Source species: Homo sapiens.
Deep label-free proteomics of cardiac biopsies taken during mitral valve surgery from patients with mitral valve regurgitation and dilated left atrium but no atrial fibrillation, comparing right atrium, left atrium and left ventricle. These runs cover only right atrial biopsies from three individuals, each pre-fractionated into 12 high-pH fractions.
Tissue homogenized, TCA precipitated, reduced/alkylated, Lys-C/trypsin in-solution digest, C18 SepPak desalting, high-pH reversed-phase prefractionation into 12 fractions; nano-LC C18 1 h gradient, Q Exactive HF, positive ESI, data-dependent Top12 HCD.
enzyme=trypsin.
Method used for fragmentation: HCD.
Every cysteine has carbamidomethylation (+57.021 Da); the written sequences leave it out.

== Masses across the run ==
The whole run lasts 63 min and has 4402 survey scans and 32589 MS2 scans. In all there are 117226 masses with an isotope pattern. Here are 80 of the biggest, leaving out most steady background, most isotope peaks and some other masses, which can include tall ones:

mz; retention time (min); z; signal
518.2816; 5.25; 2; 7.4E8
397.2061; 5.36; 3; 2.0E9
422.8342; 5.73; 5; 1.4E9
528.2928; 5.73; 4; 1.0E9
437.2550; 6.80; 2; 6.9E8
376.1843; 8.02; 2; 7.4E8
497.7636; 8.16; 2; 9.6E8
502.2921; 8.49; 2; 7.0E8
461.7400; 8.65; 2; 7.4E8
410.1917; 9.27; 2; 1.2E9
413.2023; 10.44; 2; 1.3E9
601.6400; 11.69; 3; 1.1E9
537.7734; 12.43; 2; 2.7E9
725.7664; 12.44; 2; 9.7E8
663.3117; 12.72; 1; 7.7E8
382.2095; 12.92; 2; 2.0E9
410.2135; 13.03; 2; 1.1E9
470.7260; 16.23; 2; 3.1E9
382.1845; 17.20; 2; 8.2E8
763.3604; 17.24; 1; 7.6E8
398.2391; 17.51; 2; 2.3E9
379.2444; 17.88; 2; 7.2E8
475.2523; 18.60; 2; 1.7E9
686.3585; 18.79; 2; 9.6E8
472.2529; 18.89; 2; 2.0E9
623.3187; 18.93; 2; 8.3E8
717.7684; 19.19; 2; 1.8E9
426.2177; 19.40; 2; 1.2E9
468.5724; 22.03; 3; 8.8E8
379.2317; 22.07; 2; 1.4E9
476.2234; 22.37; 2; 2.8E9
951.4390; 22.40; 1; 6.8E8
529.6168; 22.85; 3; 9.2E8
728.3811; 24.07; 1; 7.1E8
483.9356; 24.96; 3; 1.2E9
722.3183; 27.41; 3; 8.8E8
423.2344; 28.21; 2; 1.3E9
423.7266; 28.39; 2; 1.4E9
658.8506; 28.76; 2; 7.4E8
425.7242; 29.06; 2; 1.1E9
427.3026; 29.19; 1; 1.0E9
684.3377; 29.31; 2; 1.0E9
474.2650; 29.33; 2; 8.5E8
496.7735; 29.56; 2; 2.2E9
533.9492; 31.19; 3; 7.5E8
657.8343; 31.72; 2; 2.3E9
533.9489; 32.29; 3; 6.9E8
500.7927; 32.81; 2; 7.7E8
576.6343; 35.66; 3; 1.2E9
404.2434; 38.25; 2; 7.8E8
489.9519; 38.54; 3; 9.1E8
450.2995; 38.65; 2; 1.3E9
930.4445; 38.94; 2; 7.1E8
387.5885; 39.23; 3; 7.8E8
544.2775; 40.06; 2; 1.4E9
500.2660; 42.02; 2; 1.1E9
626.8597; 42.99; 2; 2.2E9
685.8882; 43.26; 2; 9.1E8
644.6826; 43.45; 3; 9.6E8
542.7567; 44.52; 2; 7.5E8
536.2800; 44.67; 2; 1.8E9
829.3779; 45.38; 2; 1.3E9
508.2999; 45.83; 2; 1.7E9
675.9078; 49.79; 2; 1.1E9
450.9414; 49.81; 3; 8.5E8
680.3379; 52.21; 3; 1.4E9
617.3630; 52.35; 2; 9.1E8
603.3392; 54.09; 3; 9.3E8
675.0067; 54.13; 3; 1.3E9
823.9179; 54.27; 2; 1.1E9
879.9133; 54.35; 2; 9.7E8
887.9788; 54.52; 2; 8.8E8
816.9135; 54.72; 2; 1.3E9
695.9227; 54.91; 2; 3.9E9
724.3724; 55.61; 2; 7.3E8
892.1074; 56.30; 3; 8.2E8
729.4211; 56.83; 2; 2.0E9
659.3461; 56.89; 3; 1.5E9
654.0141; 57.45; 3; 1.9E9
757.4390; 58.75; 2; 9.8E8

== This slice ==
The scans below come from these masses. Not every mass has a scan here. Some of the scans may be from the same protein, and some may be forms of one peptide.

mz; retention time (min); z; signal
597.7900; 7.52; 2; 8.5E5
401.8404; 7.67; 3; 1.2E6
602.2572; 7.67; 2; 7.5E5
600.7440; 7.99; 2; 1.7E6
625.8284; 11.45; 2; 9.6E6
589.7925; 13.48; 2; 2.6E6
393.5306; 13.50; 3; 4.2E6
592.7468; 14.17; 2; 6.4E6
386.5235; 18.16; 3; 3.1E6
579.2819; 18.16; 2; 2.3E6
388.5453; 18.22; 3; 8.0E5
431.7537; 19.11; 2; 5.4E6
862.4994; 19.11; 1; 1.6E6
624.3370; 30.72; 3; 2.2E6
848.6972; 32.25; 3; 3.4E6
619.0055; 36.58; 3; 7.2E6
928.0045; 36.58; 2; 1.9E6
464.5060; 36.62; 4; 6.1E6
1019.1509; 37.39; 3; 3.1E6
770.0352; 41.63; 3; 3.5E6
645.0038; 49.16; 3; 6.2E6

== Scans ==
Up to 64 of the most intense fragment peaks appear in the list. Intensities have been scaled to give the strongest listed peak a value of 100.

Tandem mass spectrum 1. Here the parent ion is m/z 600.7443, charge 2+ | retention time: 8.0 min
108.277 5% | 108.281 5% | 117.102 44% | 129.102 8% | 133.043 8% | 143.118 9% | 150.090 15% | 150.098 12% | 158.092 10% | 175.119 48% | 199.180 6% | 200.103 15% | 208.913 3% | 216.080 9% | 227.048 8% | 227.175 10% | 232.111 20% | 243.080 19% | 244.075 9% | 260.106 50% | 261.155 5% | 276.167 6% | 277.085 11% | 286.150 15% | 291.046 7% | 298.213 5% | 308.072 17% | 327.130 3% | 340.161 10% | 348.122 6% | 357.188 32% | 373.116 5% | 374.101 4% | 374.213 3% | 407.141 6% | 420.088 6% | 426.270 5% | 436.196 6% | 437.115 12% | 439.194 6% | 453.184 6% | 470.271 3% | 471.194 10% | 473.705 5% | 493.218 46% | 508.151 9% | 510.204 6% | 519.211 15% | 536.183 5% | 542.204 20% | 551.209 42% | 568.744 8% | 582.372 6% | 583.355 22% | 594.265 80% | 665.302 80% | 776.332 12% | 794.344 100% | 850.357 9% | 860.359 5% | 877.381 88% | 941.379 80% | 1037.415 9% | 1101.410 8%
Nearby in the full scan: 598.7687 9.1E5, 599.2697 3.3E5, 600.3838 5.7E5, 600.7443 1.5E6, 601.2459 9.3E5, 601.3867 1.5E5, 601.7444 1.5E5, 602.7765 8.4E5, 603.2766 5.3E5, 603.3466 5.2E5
Annotation: 175.12 [y1 +R], 276.17 [y2 +T], 436.20 [y3 +C], 493.22 [y4 +G], 594.27 [y5 +T], 665.30 [y6 +A], 794.34 [y7 +E], 941.38 [y8 +M[Oxidation]], 471.19 [y8++], 1101.41 [y9 +C], 551.21 [y9++], 260.11 [b2 +VC], 407.14 [b3 +M[Oxidation]], 536.18 [b4 +E], 158.09 [y1-NH3], 776.33 [y7-H2O], 877.38 [y8-CH4SO], 439.19 [y8-CH4SO++], 1037.42 [y9-CH4SO], 519.21 [y9-CH4SO++], 542.20 [y9-H2O++], 232.11 [a2], 568.74 [precursor-CH4SO++], 277.09 [M[Oxidation]E internal], 308.07 [CM[Oxidation] internal], 348.12 [M[Oxidation]EA internal], 437.12 [CM[Oxidation]E internal], 508.15 [CM[Oxidation]EA internal], 133.04 [imm(C(cam))]
Best candidate: VCM[Oxidation]EATGCTR
Estimated probability: 99%

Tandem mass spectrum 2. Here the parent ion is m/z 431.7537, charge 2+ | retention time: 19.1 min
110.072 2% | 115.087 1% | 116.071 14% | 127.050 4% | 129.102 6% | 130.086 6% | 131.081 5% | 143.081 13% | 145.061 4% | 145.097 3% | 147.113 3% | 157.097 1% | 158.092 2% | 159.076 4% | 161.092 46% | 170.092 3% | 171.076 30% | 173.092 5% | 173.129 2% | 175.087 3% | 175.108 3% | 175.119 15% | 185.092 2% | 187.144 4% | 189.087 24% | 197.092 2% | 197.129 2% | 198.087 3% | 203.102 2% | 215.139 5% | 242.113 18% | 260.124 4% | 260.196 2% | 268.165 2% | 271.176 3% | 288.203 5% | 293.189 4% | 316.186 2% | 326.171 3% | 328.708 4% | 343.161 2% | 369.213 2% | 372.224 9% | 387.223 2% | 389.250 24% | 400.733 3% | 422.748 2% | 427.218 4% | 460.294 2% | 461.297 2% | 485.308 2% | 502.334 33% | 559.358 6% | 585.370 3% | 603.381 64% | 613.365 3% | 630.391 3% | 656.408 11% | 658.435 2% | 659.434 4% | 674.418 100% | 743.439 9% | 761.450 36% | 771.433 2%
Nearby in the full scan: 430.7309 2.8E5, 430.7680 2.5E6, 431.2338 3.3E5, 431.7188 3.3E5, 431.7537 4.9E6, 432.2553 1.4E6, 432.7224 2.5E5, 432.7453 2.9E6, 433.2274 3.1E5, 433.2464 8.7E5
Annotation: 175.12 [y1 +R], 288.20 [y2 +I], 389.25 [y3 +T], 502.33 [y4 +L], 603.38 [y5 +T], 674.42 [y6 +A], 761.45 [y7 +S], 189.09 [b2 +TS], 260.12 [b3 +A], 158.09 [y1-NH3], 271.18 [y2-NH3], 372.22 [y3-NH3], 485.31 [y4-NH3], 585.37 [y5-H2O], 293.19 [y5-H2O++], 656.41 [y6-H2O], 328.71 [y6-H2O++], 743.44 [y7-H2O], 171.08 [b2-H2O], 242.11 [b3-H2O], 343.16 [b4-H2O], 161.09 [a2], 422.75 [precursor-H2O++], 131.08 [SA-CO internal], 145.10 [AT-CO internal], 159.08 [SA internal], 173.09 [AT internal], 187.14 [TL-CO internal], 197.13 [TL-H2O internal], 215.14 [TL internal], 316.19 [TLT internal], 387.22 [ATLT internal]
Best candidate: TSATLTIR
Estimated probability: 99%

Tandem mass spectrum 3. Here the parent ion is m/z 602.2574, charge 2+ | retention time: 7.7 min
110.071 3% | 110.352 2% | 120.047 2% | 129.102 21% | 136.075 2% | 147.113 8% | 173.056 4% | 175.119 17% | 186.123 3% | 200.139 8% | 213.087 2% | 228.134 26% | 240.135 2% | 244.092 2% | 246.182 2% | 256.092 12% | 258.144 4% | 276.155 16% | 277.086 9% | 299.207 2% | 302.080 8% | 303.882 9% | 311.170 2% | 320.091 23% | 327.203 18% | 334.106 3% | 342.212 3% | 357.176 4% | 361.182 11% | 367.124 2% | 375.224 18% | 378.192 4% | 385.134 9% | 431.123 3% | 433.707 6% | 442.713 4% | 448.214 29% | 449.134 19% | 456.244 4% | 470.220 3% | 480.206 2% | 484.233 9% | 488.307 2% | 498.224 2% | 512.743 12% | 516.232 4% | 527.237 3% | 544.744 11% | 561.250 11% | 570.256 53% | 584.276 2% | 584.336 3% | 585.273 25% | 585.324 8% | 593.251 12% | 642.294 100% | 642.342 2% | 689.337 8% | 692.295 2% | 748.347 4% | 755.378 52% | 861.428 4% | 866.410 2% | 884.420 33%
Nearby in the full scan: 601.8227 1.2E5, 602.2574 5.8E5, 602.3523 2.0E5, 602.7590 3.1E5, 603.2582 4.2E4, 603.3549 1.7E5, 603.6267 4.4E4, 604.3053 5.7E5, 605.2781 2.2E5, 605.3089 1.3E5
Annotation: 175.12 [y1 +R], 361.18 [y3 +GE], 448.21 [y4 +S], 585.27 [y5 +H], 642.29 [y6 +G], 755.38 [y7 +L], 378.19 [y7++], 884.42 [y8 +E], 442.71 [y8++], 516.23 [y9++ +M[Oxidation]], 544.74 [y10++ +G], 173.06 [b2 +DG], 320.09 [b3 +M[Oxidation]], 449.13 [b4 +E], 866.41 [y8-H2O], 433.71 [y8-H2O++], 484.23 [y9-CH4SO++], 512.74 [y10-CH4SO++], 256.09 [b3-CH4SO], 302.08 [b3-H2O], 385.13 [b4-CH4SO], 431.12 [b4-H2O], 692.30 [b7-CH4SO], 570.26 [precursor-CH4SO++], 593.25 [precursor-H2O++], 277.09 [M[Oxidation]E internal], 334.11 [GM[Oxidation]E internal], 110.07 [imm(H)]
Best candidate: DGM[Oxidation]ELGHSGER
Estimated probability: 99%

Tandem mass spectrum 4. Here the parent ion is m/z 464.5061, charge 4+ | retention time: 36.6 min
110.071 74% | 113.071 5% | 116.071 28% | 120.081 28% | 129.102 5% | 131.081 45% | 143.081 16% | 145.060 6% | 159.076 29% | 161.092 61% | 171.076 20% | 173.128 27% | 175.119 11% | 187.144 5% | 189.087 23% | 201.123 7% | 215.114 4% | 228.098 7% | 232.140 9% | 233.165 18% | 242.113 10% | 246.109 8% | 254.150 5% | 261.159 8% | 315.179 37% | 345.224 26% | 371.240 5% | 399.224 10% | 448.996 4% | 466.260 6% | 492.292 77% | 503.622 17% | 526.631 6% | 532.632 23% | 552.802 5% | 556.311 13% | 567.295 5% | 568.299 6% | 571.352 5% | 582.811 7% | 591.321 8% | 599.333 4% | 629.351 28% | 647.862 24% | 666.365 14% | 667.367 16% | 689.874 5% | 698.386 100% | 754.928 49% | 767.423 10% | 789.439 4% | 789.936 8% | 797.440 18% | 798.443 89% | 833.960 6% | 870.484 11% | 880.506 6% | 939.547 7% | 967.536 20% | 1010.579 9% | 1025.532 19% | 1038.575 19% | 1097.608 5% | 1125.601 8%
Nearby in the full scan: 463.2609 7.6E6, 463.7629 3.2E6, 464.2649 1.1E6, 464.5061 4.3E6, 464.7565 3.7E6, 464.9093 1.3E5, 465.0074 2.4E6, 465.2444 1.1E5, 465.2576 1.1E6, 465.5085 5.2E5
Annotation: 175.12 [y1 +R], 232.14 [y2 +G], 345.22 [y3 +I], 492.29 [y4 +F], 629.35 [y5 +H], 315.18 [y5++], 797.44 [y7 +PA], 399.22 [y7++], 1025.53 [y9 +PM], 591.32 [y10++ +R], 647.86 [y11++ +I], 698.39 [y12++ +T], 754.93 [y13++ +L], 503.62 [y13+++], 798.44 [y14++ +S], 532.63 [y14+++], 833.96 [y15++ +A], 556.31 [y15+++], 189.09 [b2 +TS], 215.11 [y2-NH3], 582.81 [y10-NH3++], 689.87 [y12-NH3++], 789.44 [y14-H2O++], 789.94 [y14-NH3++], 171.08 [b2-H2O], 242.11 [b3-H2O], 161.09 [a2], 131.08 [SA-CO internal], 159.08 [SA internal], 173.13 [SL-CO internal], 201.12 [SL internal], 228.10 [SAS-H2O internal], 233.17 [FI-CO internal], 246.11 [SAS internal], 261.16 [FI internal], 371.24 [TIR internal], 110.07 [imm(H)], 120.08 [imm(F)]
Best candidate: TSASLTIRPMPAHFIGR
Estimated probability: 99%

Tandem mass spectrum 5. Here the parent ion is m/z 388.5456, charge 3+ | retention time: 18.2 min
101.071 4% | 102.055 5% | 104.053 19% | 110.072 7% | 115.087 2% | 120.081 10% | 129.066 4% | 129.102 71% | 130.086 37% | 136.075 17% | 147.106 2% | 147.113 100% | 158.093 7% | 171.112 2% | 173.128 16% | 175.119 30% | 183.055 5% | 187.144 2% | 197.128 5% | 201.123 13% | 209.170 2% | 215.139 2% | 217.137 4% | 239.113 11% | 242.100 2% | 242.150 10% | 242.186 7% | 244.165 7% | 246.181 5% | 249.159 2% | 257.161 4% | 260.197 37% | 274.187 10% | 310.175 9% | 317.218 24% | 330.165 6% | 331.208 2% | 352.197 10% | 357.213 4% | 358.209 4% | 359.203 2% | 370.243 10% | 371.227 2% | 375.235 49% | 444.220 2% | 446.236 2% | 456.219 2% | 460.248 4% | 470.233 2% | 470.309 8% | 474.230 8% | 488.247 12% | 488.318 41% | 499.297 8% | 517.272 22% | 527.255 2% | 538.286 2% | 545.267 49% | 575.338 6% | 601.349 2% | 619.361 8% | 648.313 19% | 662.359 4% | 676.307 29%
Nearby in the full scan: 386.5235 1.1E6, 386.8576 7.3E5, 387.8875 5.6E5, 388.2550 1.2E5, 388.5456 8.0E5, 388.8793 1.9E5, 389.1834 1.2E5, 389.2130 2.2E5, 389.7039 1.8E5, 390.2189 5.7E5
Annotation: 175.12 [y1 +R], 274.19 [y2 +V], 375.24 [y3 +T], 488.32 [y4 +L], 619.36 [y5 +M], 474.23 [b4], 545.27 [b5 +A], 676.31 [b6 +M], 158.09 [y1-NH3], 257.16 [y2-NH3], 358.21 [y3-NH3], 470.31 [y4-H2O], 601.35 [y5-H2O], 456.22 [b4-H2O], 527.26 [b5-H2O], 102.06 [a1], 359.20 [a3], 446.24 [a4], 517.27 [a5], 648.31 [a6], 104.05 [imm(M)]
Best candidate: ERTSAMLTVR
Estimated probability: 99%

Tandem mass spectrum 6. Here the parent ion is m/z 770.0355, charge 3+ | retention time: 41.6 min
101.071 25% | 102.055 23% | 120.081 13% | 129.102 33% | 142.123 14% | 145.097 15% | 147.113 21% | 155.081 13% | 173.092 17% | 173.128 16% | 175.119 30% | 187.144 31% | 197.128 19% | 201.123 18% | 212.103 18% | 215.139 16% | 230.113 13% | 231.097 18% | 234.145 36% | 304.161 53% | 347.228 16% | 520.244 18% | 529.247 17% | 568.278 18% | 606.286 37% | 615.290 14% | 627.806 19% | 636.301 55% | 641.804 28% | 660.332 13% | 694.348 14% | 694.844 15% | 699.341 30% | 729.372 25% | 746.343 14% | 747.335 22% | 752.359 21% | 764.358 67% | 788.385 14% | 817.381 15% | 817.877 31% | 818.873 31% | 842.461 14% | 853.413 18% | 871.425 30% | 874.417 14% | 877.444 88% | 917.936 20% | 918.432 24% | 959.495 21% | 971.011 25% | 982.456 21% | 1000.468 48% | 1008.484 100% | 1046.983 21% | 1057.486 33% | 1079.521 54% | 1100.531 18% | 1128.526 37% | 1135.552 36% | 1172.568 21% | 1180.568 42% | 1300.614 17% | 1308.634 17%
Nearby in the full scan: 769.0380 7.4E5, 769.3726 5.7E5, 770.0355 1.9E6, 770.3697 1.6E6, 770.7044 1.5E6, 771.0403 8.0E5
Annotation: 147.11 [y1 +K], 234.15 [y2 +S], 347.23 [y3 +L], 636.30 [y5 +CE], 764.36 [y6 +Q], 877.44 [y7 +L], 1008.48 [y8 +M], 1079.52 [y9 +A], 1180.57 [y10 +T], 1308.63 [y12 +GA], 699.34 [b6], 871.43 [b8 +AT], 1000.47 [b9 +E], 1057.49 [b10 +G], 529.25 [b10++], 1128.53 [b11 +A], 615.29 [b12++ +T], 1300.61 [b13 +A], 129.10 [y1-H2O], 746.34 [y6-H2O], 747.34 [y6-NH3], 853.41 [b8-H2O], 982.46 [b9-H2O], 520.24 [b10-H2O++], 606.29 [b12-H2O++], 641.80 [b13-H2O++], 1100.53 [a11], 145.10 [AT-CO internal], 155.08 [AT-H2O internal], 173.09 [AT internal], 173.13 [LS-CO internal], 201.12 [LS internal], 212.10 [GAT-H2O internal], 230.11 [GAT internal], 231.10 [TE internal], 101.07 [imm(Q)], 102.06 [imm(E)]
Best candidate: GLRNEEATEGATAMLQCELSK
Estimated probability: 99%

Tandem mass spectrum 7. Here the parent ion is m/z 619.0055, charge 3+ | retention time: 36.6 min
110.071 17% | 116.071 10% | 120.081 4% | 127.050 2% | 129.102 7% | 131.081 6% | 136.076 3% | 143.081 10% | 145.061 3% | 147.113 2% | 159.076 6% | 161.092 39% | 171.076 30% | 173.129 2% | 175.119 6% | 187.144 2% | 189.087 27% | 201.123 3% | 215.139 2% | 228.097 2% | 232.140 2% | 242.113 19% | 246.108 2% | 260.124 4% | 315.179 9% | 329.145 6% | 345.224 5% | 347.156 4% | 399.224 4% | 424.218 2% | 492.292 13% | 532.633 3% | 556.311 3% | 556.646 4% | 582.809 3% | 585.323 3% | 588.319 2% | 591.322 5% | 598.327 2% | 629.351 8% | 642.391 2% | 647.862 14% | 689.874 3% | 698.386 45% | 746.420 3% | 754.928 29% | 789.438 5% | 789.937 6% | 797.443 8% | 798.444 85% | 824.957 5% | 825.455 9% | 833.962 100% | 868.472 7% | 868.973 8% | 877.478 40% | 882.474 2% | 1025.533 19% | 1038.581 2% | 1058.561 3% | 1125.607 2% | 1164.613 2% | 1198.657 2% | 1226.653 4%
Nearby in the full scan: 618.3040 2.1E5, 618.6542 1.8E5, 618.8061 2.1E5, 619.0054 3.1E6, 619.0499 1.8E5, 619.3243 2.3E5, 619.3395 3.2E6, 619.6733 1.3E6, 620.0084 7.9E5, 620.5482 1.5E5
The same neutral mass as scan 4, in a different charge state and at about the same time. The peaks in common include that scan's y10++, y11++, y12++, y13++, y14++, y14+++, y15++ and y15+++.
Annotation: 175.12 [y1 +R], 232.14 [y2 +G], 345.22 [y3 +I], 492.29 [y4 +F], 629.35 [y5 +H], 315.18 [y5++], 797.44 [y7 +PA], 399.22 [y7++], 1025.53 [y9 +PM], 591.32 [y10++ +R], 647.86 [y11++ +I], 698.39 [y12++ +T], 754.93 [y13++ +L], 798.44 [y14++ +S], 532.63 [y14+++], 833.96 [y15++ +A], 556.31 [y15+++], 877.48 [y16++ +S], 585.32 [y16+++], 189.09 [b2 +TS], 260.12 [b3 +A], 347.16 [b4 +S], 1058.56 [b10], 1226.65 [b12 +PA], 1164.61 [y10-NH3], 582.81 [y10-NH3++], 689.87 [y12-NH3++], 746.42 [y13-NH3++], 789.44 [y14-H2O++], 789.94 [y14-NH3++], 824.96 [y15-H2O++], 825.46 [y15-NH3++], 868.47 [y16-H2O++], 868.97 [y16-NH3++], 171.08 [b2-H2O], 242.11 [b3-H2O], 329.15 [b4-H2O], 161.09 [a2], 1198.66 [a12], 131.08 [SA-CO internal], 159.08 [SA internal], 173.13 [SL-CO internal], 187.14 [LT-CO internal], 201.12 [SL internal], 215.14 [LT internal], 228.10 [SAS-H2O internal], 246.11 [SAS internal], 110.07 [imm(H)], 120.08 [imm(F)], 556.65 [y15+++ iso1]
Best candidate: TSASLTIRPMPAHFIGR
Estimated probability: 99%

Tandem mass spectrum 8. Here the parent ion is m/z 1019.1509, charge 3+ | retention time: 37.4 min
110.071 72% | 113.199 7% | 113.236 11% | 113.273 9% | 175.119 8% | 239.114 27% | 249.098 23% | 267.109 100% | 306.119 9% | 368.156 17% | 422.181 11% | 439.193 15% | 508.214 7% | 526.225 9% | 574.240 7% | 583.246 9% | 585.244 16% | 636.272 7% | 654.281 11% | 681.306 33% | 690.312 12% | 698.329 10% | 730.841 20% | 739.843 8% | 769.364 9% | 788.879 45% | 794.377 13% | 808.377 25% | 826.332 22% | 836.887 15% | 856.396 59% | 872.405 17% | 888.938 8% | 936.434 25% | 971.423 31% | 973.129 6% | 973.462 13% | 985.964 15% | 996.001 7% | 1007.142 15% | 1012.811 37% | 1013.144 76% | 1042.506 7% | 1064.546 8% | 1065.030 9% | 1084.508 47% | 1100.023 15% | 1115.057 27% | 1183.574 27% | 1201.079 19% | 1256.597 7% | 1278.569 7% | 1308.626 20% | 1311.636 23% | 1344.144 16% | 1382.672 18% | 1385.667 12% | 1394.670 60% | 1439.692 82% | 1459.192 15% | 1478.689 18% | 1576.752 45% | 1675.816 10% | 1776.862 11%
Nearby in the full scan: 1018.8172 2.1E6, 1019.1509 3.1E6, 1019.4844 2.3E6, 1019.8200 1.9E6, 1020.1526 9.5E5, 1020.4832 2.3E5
Annotation: 175.12 [y1 +R], 422.18 [y3 +SC], 585.24 [y4 +Y], 698.33 [y5 +I], 769.36 [y6 +A], 856.40 [y7 +S], 971.42 [y8 +D], 1084.51 [y9 +L], 1183.57 [y10 +V], 1311.64 [y11 +Q], 1382.67 [y12 +A], 1439.69 [y13 +G], 1576.75 [y14 +H], 788.88 [y14++], 1675.82 [y15 +V], 1776.86 [y16 +T], 888.94 [y16++], 996.00 [y18++ +TL], 1115.06 [y20++ +TH], 1201.08 [y22++ +GD], 1308.63 [y24++ +SQ], 1344.14 [y25++ +A], 1394.67 [y26++ +T], 1459.19 [y27++ +E], 973.13 [y27+++], 267.11 [b2 +HE], 368.16 [b3 +T], 439.19 [b4 +A], 526.23 [b5 +S], 654.28 [b6 +Q], 826.33 [b8 +GD], 583.25 [b11++ +THT], 1278.57 [b12 +L], 690.31 [b13++ +T], 1478.69 [b14 +V], 739.84 [b14++], 808.38 [b15++ +H], 836.89 [b16++ +G], 872.41 [b17++ +A], 936.43 [b18++ +Q], 985.96 [b19++ +V], 1042.51 [b20++ +L], 1100.02 [b21++ +D], 681.31 [y5-NH3], 1256.60 [y23-NH3++], 1385.67 [y26-H2O++], 249.10 [b2-H2O], 508.21 [b5-H2O], 636.27 [b6-H2O], 574.24 [b11-H2O++], 730.84 [b14-H2O++], 239.11 [a2], 1012.81 [precursor-H2O+++], 1013.14 [precursor-NH3+++], 110.07 [imm(H)], 973.46 [y27+++ iso1]
Best candidate: HETASQGDTHTLTVHGAQVLDSAIYSCR with an M+1 precursor
Estimated probability: 99%

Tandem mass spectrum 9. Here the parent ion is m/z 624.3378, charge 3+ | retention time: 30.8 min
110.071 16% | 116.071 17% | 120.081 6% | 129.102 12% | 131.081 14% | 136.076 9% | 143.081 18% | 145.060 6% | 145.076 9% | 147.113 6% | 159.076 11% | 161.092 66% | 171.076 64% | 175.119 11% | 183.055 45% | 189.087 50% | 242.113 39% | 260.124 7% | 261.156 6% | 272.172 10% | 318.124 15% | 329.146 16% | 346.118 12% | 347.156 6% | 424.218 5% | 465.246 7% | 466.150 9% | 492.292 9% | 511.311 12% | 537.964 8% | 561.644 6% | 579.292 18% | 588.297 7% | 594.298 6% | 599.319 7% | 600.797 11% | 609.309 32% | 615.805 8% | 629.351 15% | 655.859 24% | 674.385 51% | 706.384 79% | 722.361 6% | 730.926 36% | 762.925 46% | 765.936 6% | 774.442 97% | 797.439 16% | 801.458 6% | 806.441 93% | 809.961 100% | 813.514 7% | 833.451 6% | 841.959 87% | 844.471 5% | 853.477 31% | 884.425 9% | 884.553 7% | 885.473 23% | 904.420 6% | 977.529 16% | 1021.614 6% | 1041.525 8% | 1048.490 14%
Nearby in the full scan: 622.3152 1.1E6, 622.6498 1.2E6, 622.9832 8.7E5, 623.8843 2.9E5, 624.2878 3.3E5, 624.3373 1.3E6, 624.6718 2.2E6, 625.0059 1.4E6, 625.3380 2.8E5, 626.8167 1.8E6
Relative to scan 4, the neutral mass is about 16.00 Da heavier. Shared peaks include that scan's b2, y1, y4, y5 and y7. Moved by the same mass, divided by the ion's charge: scan 4's y9 to 1041.53, y10++ to 599.32, y11++ to 655.86, y12++ to 706.38, y13++ to 762.93.
Annotation: 175.12 [y1 +R], 492.29 [y4 +FIG], 629.35 [y5 +H], 797.44 [y7 +PA], 1041.53 [y9 +PM[Oxidation]], 599.32 [y10++ +R], 655.86 [y11++ +I], 706.38 [y12++ +T], 762.93 [y13++ +L], 806.44 [y14++ +S], 537.96 [y14+++], 841.96 [y15++ +A], 561.64 [y15+++], 885.47 [y16++ +S], 189.09 [b2 +TS], 260.12 [b3 +A], 347.16 [b4 +S], 977.53 [y9-CH4SO], 674.39 [y12-CH4SO++], 730.93 [y13-CH4SO++], 774.44 [y14-CH4SO++], 809.96 [y15-CH4SO++], 833.45 [y15-NH3++], 853.48 [y16-CH4SO++], 171.08 [b2-H2O], 242.11 [b3-H2O], 329.15 [b4-H2O], 161.09 [a2], 131.08 [SA-CO internal], 159.08 [SA internal], 110.07 [imm(H)], 120.08 [imm(F)]
Best candidate: TSASLTIRPM[Oxidation]PAHFIGR
Estimated probability: 99%

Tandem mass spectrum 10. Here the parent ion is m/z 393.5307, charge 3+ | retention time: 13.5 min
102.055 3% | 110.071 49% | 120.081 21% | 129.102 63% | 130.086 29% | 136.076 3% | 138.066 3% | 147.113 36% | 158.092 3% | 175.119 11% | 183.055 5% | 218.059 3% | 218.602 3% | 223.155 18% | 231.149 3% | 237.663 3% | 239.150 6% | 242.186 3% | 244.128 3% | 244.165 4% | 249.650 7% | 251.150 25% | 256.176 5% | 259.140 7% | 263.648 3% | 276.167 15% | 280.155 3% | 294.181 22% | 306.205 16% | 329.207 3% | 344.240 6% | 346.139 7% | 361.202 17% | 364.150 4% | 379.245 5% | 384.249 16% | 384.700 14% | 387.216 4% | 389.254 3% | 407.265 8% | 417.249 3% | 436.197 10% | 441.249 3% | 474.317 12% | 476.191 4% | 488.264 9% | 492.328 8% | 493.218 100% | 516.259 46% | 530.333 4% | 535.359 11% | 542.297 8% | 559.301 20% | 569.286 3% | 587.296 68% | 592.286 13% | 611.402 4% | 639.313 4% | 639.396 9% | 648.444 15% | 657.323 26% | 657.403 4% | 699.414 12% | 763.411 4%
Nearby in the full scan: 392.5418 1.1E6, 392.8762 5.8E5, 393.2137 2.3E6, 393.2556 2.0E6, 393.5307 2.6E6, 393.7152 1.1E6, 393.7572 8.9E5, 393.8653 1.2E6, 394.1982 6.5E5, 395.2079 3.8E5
Annotation: 175.12 [y1 +R], 276.17 [y2 +T], 436.20 [y3 +C], 218.60 [y3++], 493.22 [y4 +G], 592.29 [y5 +V], 256.18 [b2 +VR], 387.22 [b3 +M], 516.26 [b4 +E], 587.30 [b5 +A], 158.09 [y1-NH3], 259.14 [y2-NH3], 476.19 [y4-NH3], 239.15 [b2-NH3], 120.08 [b2-NH3++], 569.29 [b5-H2O], 488.26 [a4], 559.30 [a5], 102.06 [imm(E)]
Best candidate: VRMEAVGCTR
Estimated probability: 99%

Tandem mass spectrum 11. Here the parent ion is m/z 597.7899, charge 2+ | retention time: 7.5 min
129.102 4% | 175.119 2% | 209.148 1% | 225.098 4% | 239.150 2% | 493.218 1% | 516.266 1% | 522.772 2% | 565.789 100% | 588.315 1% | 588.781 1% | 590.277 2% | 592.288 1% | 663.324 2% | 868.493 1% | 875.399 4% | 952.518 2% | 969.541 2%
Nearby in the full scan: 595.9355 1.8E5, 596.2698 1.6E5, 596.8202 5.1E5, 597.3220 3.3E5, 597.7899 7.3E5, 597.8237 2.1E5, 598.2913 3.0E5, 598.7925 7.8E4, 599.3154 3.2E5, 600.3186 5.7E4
Compared with scan 10, the neutral mass is about 15.99 Da heavier. Recurring here: that scan's y1, y4 and y5.
Annotation: 175.12 [y1 +R], 493.22 [y4 +GCT], 592.29 [y5 +V], 663.32 [y6 +A], 875.40 [y8-CH4SO], 239.15 [b2-NH3], 565.79 [precursor-CH4SO++], 588.78 [precursor-H2O++]
Best candidate: VRM[Oxidation]EAVGCTR
Estimated probability: 75%
Other candidates: M[Oxidation]RVEAVGCTR, probability 10%

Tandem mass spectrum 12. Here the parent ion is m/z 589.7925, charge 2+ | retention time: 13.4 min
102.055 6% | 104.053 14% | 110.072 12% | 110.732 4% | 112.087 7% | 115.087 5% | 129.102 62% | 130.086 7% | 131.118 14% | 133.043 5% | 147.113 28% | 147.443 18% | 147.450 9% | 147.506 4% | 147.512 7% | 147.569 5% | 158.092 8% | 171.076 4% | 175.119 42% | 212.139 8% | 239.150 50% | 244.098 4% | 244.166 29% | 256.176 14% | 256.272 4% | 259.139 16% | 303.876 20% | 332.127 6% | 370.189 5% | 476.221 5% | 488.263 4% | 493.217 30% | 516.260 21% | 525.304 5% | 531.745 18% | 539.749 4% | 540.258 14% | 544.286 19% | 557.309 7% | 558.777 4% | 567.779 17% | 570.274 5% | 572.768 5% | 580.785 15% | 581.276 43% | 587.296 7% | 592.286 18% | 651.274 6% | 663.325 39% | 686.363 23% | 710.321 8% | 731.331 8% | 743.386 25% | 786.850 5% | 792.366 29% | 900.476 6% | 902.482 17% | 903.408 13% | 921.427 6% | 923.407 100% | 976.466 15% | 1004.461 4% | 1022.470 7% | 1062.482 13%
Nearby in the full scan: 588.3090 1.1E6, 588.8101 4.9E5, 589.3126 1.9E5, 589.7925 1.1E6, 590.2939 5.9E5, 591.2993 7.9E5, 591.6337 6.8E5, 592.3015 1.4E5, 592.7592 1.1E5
The same neutral mass as scan 10, at another charge and at about the same time. Recurring here: scan 10's b2, b4, b5, y1, y4 and y5.
Annotation: 175.12 [y1 +R], 493.22 [y4 +GCT], 592.29 [y5 +V], 663.33 [y6 +A], 792.37 [y7 +E], 923.41 [y8 +M], 540.26 [y9++ +R], 256.18 [b2 +VR], 516.26 [b4 +ME], 587.30 [b5 +A], 686.36 [b6 +V], 743.39 [b7 +G], 903.41 [b8 +C], 1004.46 [b9 +T], 158.09 [y1-NH3], 259.14 [y2-NH3], 1062.48 [y9-NH3], 531.75 [y9-NH3++], 239.15 [b2-NH3], 370.19 [b3-NH3], 570.27 [b5-NH3], 488.26 [a4], 976.47 [a9], 580.79 [precursor-H2O++], 581.28 [precursor-NH3++], 332.13 [MEA internal], 102.06 [imm(E)], 104.05 [imm(M)], 112.09 [imm(R-NH3)], 133.04 [imm(C(cam))]
Best candidate: VRMEAVGCTR
Estimated probability: 99%

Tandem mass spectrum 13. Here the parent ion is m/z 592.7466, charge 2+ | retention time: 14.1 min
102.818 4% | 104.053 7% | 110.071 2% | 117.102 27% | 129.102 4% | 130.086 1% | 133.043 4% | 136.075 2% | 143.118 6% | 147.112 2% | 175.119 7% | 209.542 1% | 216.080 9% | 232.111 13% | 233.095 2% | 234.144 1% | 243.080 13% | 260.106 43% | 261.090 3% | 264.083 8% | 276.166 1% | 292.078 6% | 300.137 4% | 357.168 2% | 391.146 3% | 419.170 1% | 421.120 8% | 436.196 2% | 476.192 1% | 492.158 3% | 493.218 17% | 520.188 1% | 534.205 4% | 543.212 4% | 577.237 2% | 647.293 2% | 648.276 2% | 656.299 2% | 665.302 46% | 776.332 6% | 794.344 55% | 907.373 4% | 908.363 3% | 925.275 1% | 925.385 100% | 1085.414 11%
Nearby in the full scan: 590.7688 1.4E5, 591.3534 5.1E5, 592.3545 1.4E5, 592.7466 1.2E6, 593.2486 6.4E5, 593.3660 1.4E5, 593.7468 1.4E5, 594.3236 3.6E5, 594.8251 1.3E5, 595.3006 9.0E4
Compared with scan 1, this peptide measures about 16.00 Da lighter. Recurring here: scan 1's b2, y1, y2, y3, y4, y6 and y7. Moved by the same mass, divided by the ion's charge: that scan's b3 to 391.15, b4 to 520.19, y8 to 925.39, y9 to 1085.41, y9++ to 543.21.
Annotation: 175.12 [y1 +R], 276.17 [y2 +T], 436.20 [y3 +C], 493.22 [y4 +G], 665.30 [y6 +AT], 794.34 [y7 +E], 925.39 [y8 +M], 1085.41 [y9 +C], 543.21 [y9++], 260.11 [b2 +VC], 391.15 [b3 +M], 520.19 [b4 +E], 419.17 [y3-NH3], 476.19 [y4-NH3], 577.24 [y5-NH3], 647.29 [y6-H2O], 648.28 [y6-NH3], 776.33 [y7-H2O], 907.37 [y8-H2O], 908.36 [y8-NH3], 534.21 [y9-H2O++], 232.11 [a2], 233.10 [ME-CO internal], 243.08 [ME-H2O internal], 261.09 [ME internal], 264.08 [CM-CO internal], 292.08 [CM internal], 421.12 [CME internal], 492.16 [CMEA internal], 104.05 [imm(M)], 133.04 [imm(C(cam))]
Best candidate: VCMEATGCTR
Estimated probability: 99%

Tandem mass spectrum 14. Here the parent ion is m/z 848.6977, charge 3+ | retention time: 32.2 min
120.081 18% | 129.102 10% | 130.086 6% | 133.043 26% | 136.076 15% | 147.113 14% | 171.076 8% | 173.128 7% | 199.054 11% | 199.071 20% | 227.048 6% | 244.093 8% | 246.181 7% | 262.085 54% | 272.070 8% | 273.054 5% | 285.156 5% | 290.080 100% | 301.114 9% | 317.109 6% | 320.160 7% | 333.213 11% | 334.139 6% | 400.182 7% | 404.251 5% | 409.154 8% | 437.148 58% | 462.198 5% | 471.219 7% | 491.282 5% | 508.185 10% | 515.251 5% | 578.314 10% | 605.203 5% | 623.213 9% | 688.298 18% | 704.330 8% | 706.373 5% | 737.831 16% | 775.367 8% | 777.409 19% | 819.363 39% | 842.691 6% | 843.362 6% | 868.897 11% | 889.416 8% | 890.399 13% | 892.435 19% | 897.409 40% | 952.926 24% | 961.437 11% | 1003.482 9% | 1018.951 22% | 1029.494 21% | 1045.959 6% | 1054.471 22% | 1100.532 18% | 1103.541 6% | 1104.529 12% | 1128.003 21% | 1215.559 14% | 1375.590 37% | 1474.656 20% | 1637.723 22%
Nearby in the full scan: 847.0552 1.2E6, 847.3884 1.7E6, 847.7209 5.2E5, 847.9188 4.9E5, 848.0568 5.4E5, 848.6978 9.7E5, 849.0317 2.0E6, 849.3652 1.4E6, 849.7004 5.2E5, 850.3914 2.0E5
Annotation: 147.11 [y1 +K], 246.18 [y2 +V], 333.21 [y3 +S], 404.25 [y4 +A], 491.28 [y5 +S], 578.31 [y6 +S], 706.37 [y7 +Q], 777.41 [y8 +A], 892.44 [y9 +D], 1029.49 [y10 +H], 515.25 [y10++], 1100.53 [y11 +A], 1215.56 [y12 +D], 1375.59 [y13 +C], 688.30 [y13++], 1474.66 [y14 +V], 737.83 [y14++], 1637.72 [y15 +Y], 819.36 [y15++], 868.90 [y16++ +V], 897.41 [y17++ +G], 961.44 [y18++ +Q], 1018.95 [y19++ +D], 1054.47 [y20++ +A], 1128.00 [y21++ +F], 290.08 [b2 +CE], 437.15 [b3 +F], 508.19 [b4 +A], 623.21 [b5 +D], 129.10 [y1-H2O], 130.09 [y1-NH3], 952.93 [y18-NH3++], 1045.96 [y20-NH3++], 272.07 [b2-H2O], 605.20 [b5-H2O], 133.04 [a1], 262.09 [a2], 409.15 [a3], 842.69 [precursor-H2O+++], 244.09 [DQ internal], 285.16 [QGV internal], 301.11 [DQG internal], 320.16 [GVY internal], 334.14 [FAD internal], 400.18 [DQGV internal], 462.20 [FADQ internal], 120.08 [imm(F)], 136.08 [imm(Y)]
Best candidate: CEFADQGVYVCDAHDAQSSASVK
Estimated probability: 99%

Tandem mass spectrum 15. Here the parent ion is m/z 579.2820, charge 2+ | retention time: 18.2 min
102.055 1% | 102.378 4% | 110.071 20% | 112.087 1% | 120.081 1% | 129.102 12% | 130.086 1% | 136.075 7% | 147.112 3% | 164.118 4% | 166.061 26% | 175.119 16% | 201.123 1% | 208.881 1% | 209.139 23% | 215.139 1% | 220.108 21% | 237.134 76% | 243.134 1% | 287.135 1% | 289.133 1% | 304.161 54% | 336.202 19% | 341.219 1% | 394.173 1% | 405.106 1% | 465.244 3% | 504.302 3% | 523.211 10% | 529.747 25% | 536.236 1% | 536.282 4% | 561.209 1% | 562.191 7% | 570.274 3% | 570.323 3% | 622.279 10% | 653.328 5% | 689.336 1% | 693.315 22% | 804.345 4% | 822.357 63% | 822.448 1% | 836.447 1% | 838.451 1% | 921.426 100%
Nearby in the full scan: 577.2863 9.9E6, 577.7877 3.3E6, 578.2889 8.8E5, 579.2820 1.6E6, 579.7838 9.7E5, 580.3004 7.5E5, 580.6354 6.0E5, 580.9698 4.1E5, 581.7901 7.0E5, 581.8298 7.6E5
Annotation: 175.12 [y1 +R], 523.21 [y4 +GCM], 622.28 [y5 +V], 693.32 [y6 +A], 822.36 [y7 +E], 921.43 [y8 +V], 529.75 [y9++ +H], 237.13 [b2 +VH], 336.20 [b3 +V], 465.24 [b4 +E], 536.28 [b5 +A], 289.13 [y2-NH3], 804.35 [y7-H2O], 209.14 [a2], 570.27 [precursor-H2O++], 102.06 [imm(E)], 110.07 [imm(H)], 112.09 [imm(R-NH3)]
Best candidate: VHVEAVGCMR
Estimated probability: 99%

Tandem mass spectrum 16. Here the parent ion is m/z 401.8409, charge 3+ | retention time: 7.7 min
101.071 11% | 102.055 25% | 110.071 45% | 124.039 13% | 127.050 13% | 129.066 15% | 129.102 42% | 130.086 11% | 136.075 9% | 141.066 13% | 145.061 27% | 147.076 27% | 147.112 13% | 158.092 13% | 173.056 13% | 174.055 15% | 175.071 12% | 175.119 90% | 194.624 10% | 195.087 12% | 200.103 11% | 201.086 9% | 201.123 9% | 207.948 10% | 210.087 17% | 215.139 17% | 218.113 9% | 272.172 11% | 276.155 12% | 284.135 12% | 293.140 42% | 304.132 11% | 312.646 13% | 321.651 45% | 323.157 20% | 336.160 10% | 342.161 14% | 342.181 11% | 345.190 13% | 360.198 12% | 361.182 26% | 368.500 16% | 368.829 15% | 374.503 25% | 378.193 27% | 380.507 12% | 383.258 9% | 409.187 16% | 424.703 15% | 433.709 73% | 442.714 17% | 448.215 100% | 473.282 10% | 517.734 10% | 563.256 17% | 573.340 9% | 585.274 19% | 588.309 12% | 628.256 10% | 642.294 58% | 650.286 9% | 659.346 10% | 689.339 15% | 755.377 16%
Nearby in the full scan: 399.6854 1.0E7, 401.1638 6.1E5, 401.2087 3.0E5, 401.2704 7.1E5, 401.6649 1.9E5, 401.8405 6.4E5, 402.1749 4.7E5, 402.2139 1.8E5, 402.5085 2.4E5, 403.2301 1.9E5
Same neutral mass as scan 3, in a different charge state and at about the same time. The peaks in common include that scan's y1, y3, y4, y5, y6, y7, y7++ and y8++.
Annotation: 175.12 [y1 +R], 361.18 [y3 +GE], 448.22 [y4 +S], 585.27 [y5 +H], 293.14 [y5++], 642.29 [y6 +G], 321.65 [y6++], 755.38 [y7 +L], 378.19 [y7++], 442.71 [y8++ +E], 173.06 [b2 +DG], 158.09 [y1-NH3], 284.14 [y5-H2O++], 312.65 [y6-H2O++], 433.71 [y8-H2O++], 145.06 [a2], 380.51 [precursor-CH4SO+++], 195.09 [GH internal], 102.06 [imm(E)], 110.07 [imm(H)]
Best candidate: DGM[Oxidation]ELGHSGER
Estimated probability: 99%

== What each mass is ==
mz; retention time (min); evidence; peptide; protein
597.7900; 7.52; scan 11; VRM[Oxidation]EAVGCTR (uncertain); OBSCN, if the peptide is right
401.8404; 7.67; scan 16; DGM[Oxidation]ELGHSGER; OBSCN
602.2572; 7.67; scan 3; DGM[Oxidation]ELGHSGER; OBSCN
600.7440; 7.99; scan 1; VCM[Oxidation]EATGCTR; OBSCN
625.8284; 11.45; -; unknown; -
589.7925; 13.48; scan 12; VRMEAVGCTR; OBSCN
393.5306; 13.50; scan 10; VRMEAVGCTR; OBSCN
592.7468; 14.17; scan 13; VCMEATGCTR; OBSCN
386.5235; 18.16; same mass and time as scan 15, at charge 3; VHVEAVGCMR; a variant or close relative of OBSCN
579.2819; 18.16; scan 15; VHVEAVGCMR; a variant or close relative of OBSCN
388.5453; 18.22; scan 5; ERTSAMLTVR; OBSCN
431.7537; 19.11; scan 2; TSATLTIR; OBSCN
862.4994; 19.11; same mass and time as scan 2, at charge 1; TSATLTIR; OBSCN
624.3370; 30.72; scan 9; TSASLTIRPM[Oxidation]PAHFIGR; OBSCN
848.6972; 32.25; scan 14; CEFADQGVYVCDAHDAQSSASVK; OBSCN
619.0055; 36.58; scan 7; TSASLTIRPMPAHFIGR; OBSCN
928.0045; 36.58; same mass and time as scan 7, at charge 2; TSASLTIRPMPAHFIGR; OBSCN
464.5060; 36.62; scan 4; TSASLTIRPMPAHFIGR; OBSCN
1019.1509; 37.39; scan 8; HETASQGDTHTLTVHGAQVLDSAIYSCR with an M+1 precursor; OBSCN
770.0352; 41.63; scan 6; GLRNEEATEGATAMLQCELSK; a variant or close relative of OBSCN
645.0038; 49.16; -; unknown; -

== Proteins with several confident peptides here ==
- Scans 1, 2, 3, 4, 5, 6, 7, 8, 9, 10, 12, 13, 14, 15 and 16: 10 peptides of Obscurin (OBSCN, Q5VST9) or of its close relatives. Scan 11 may belong here too.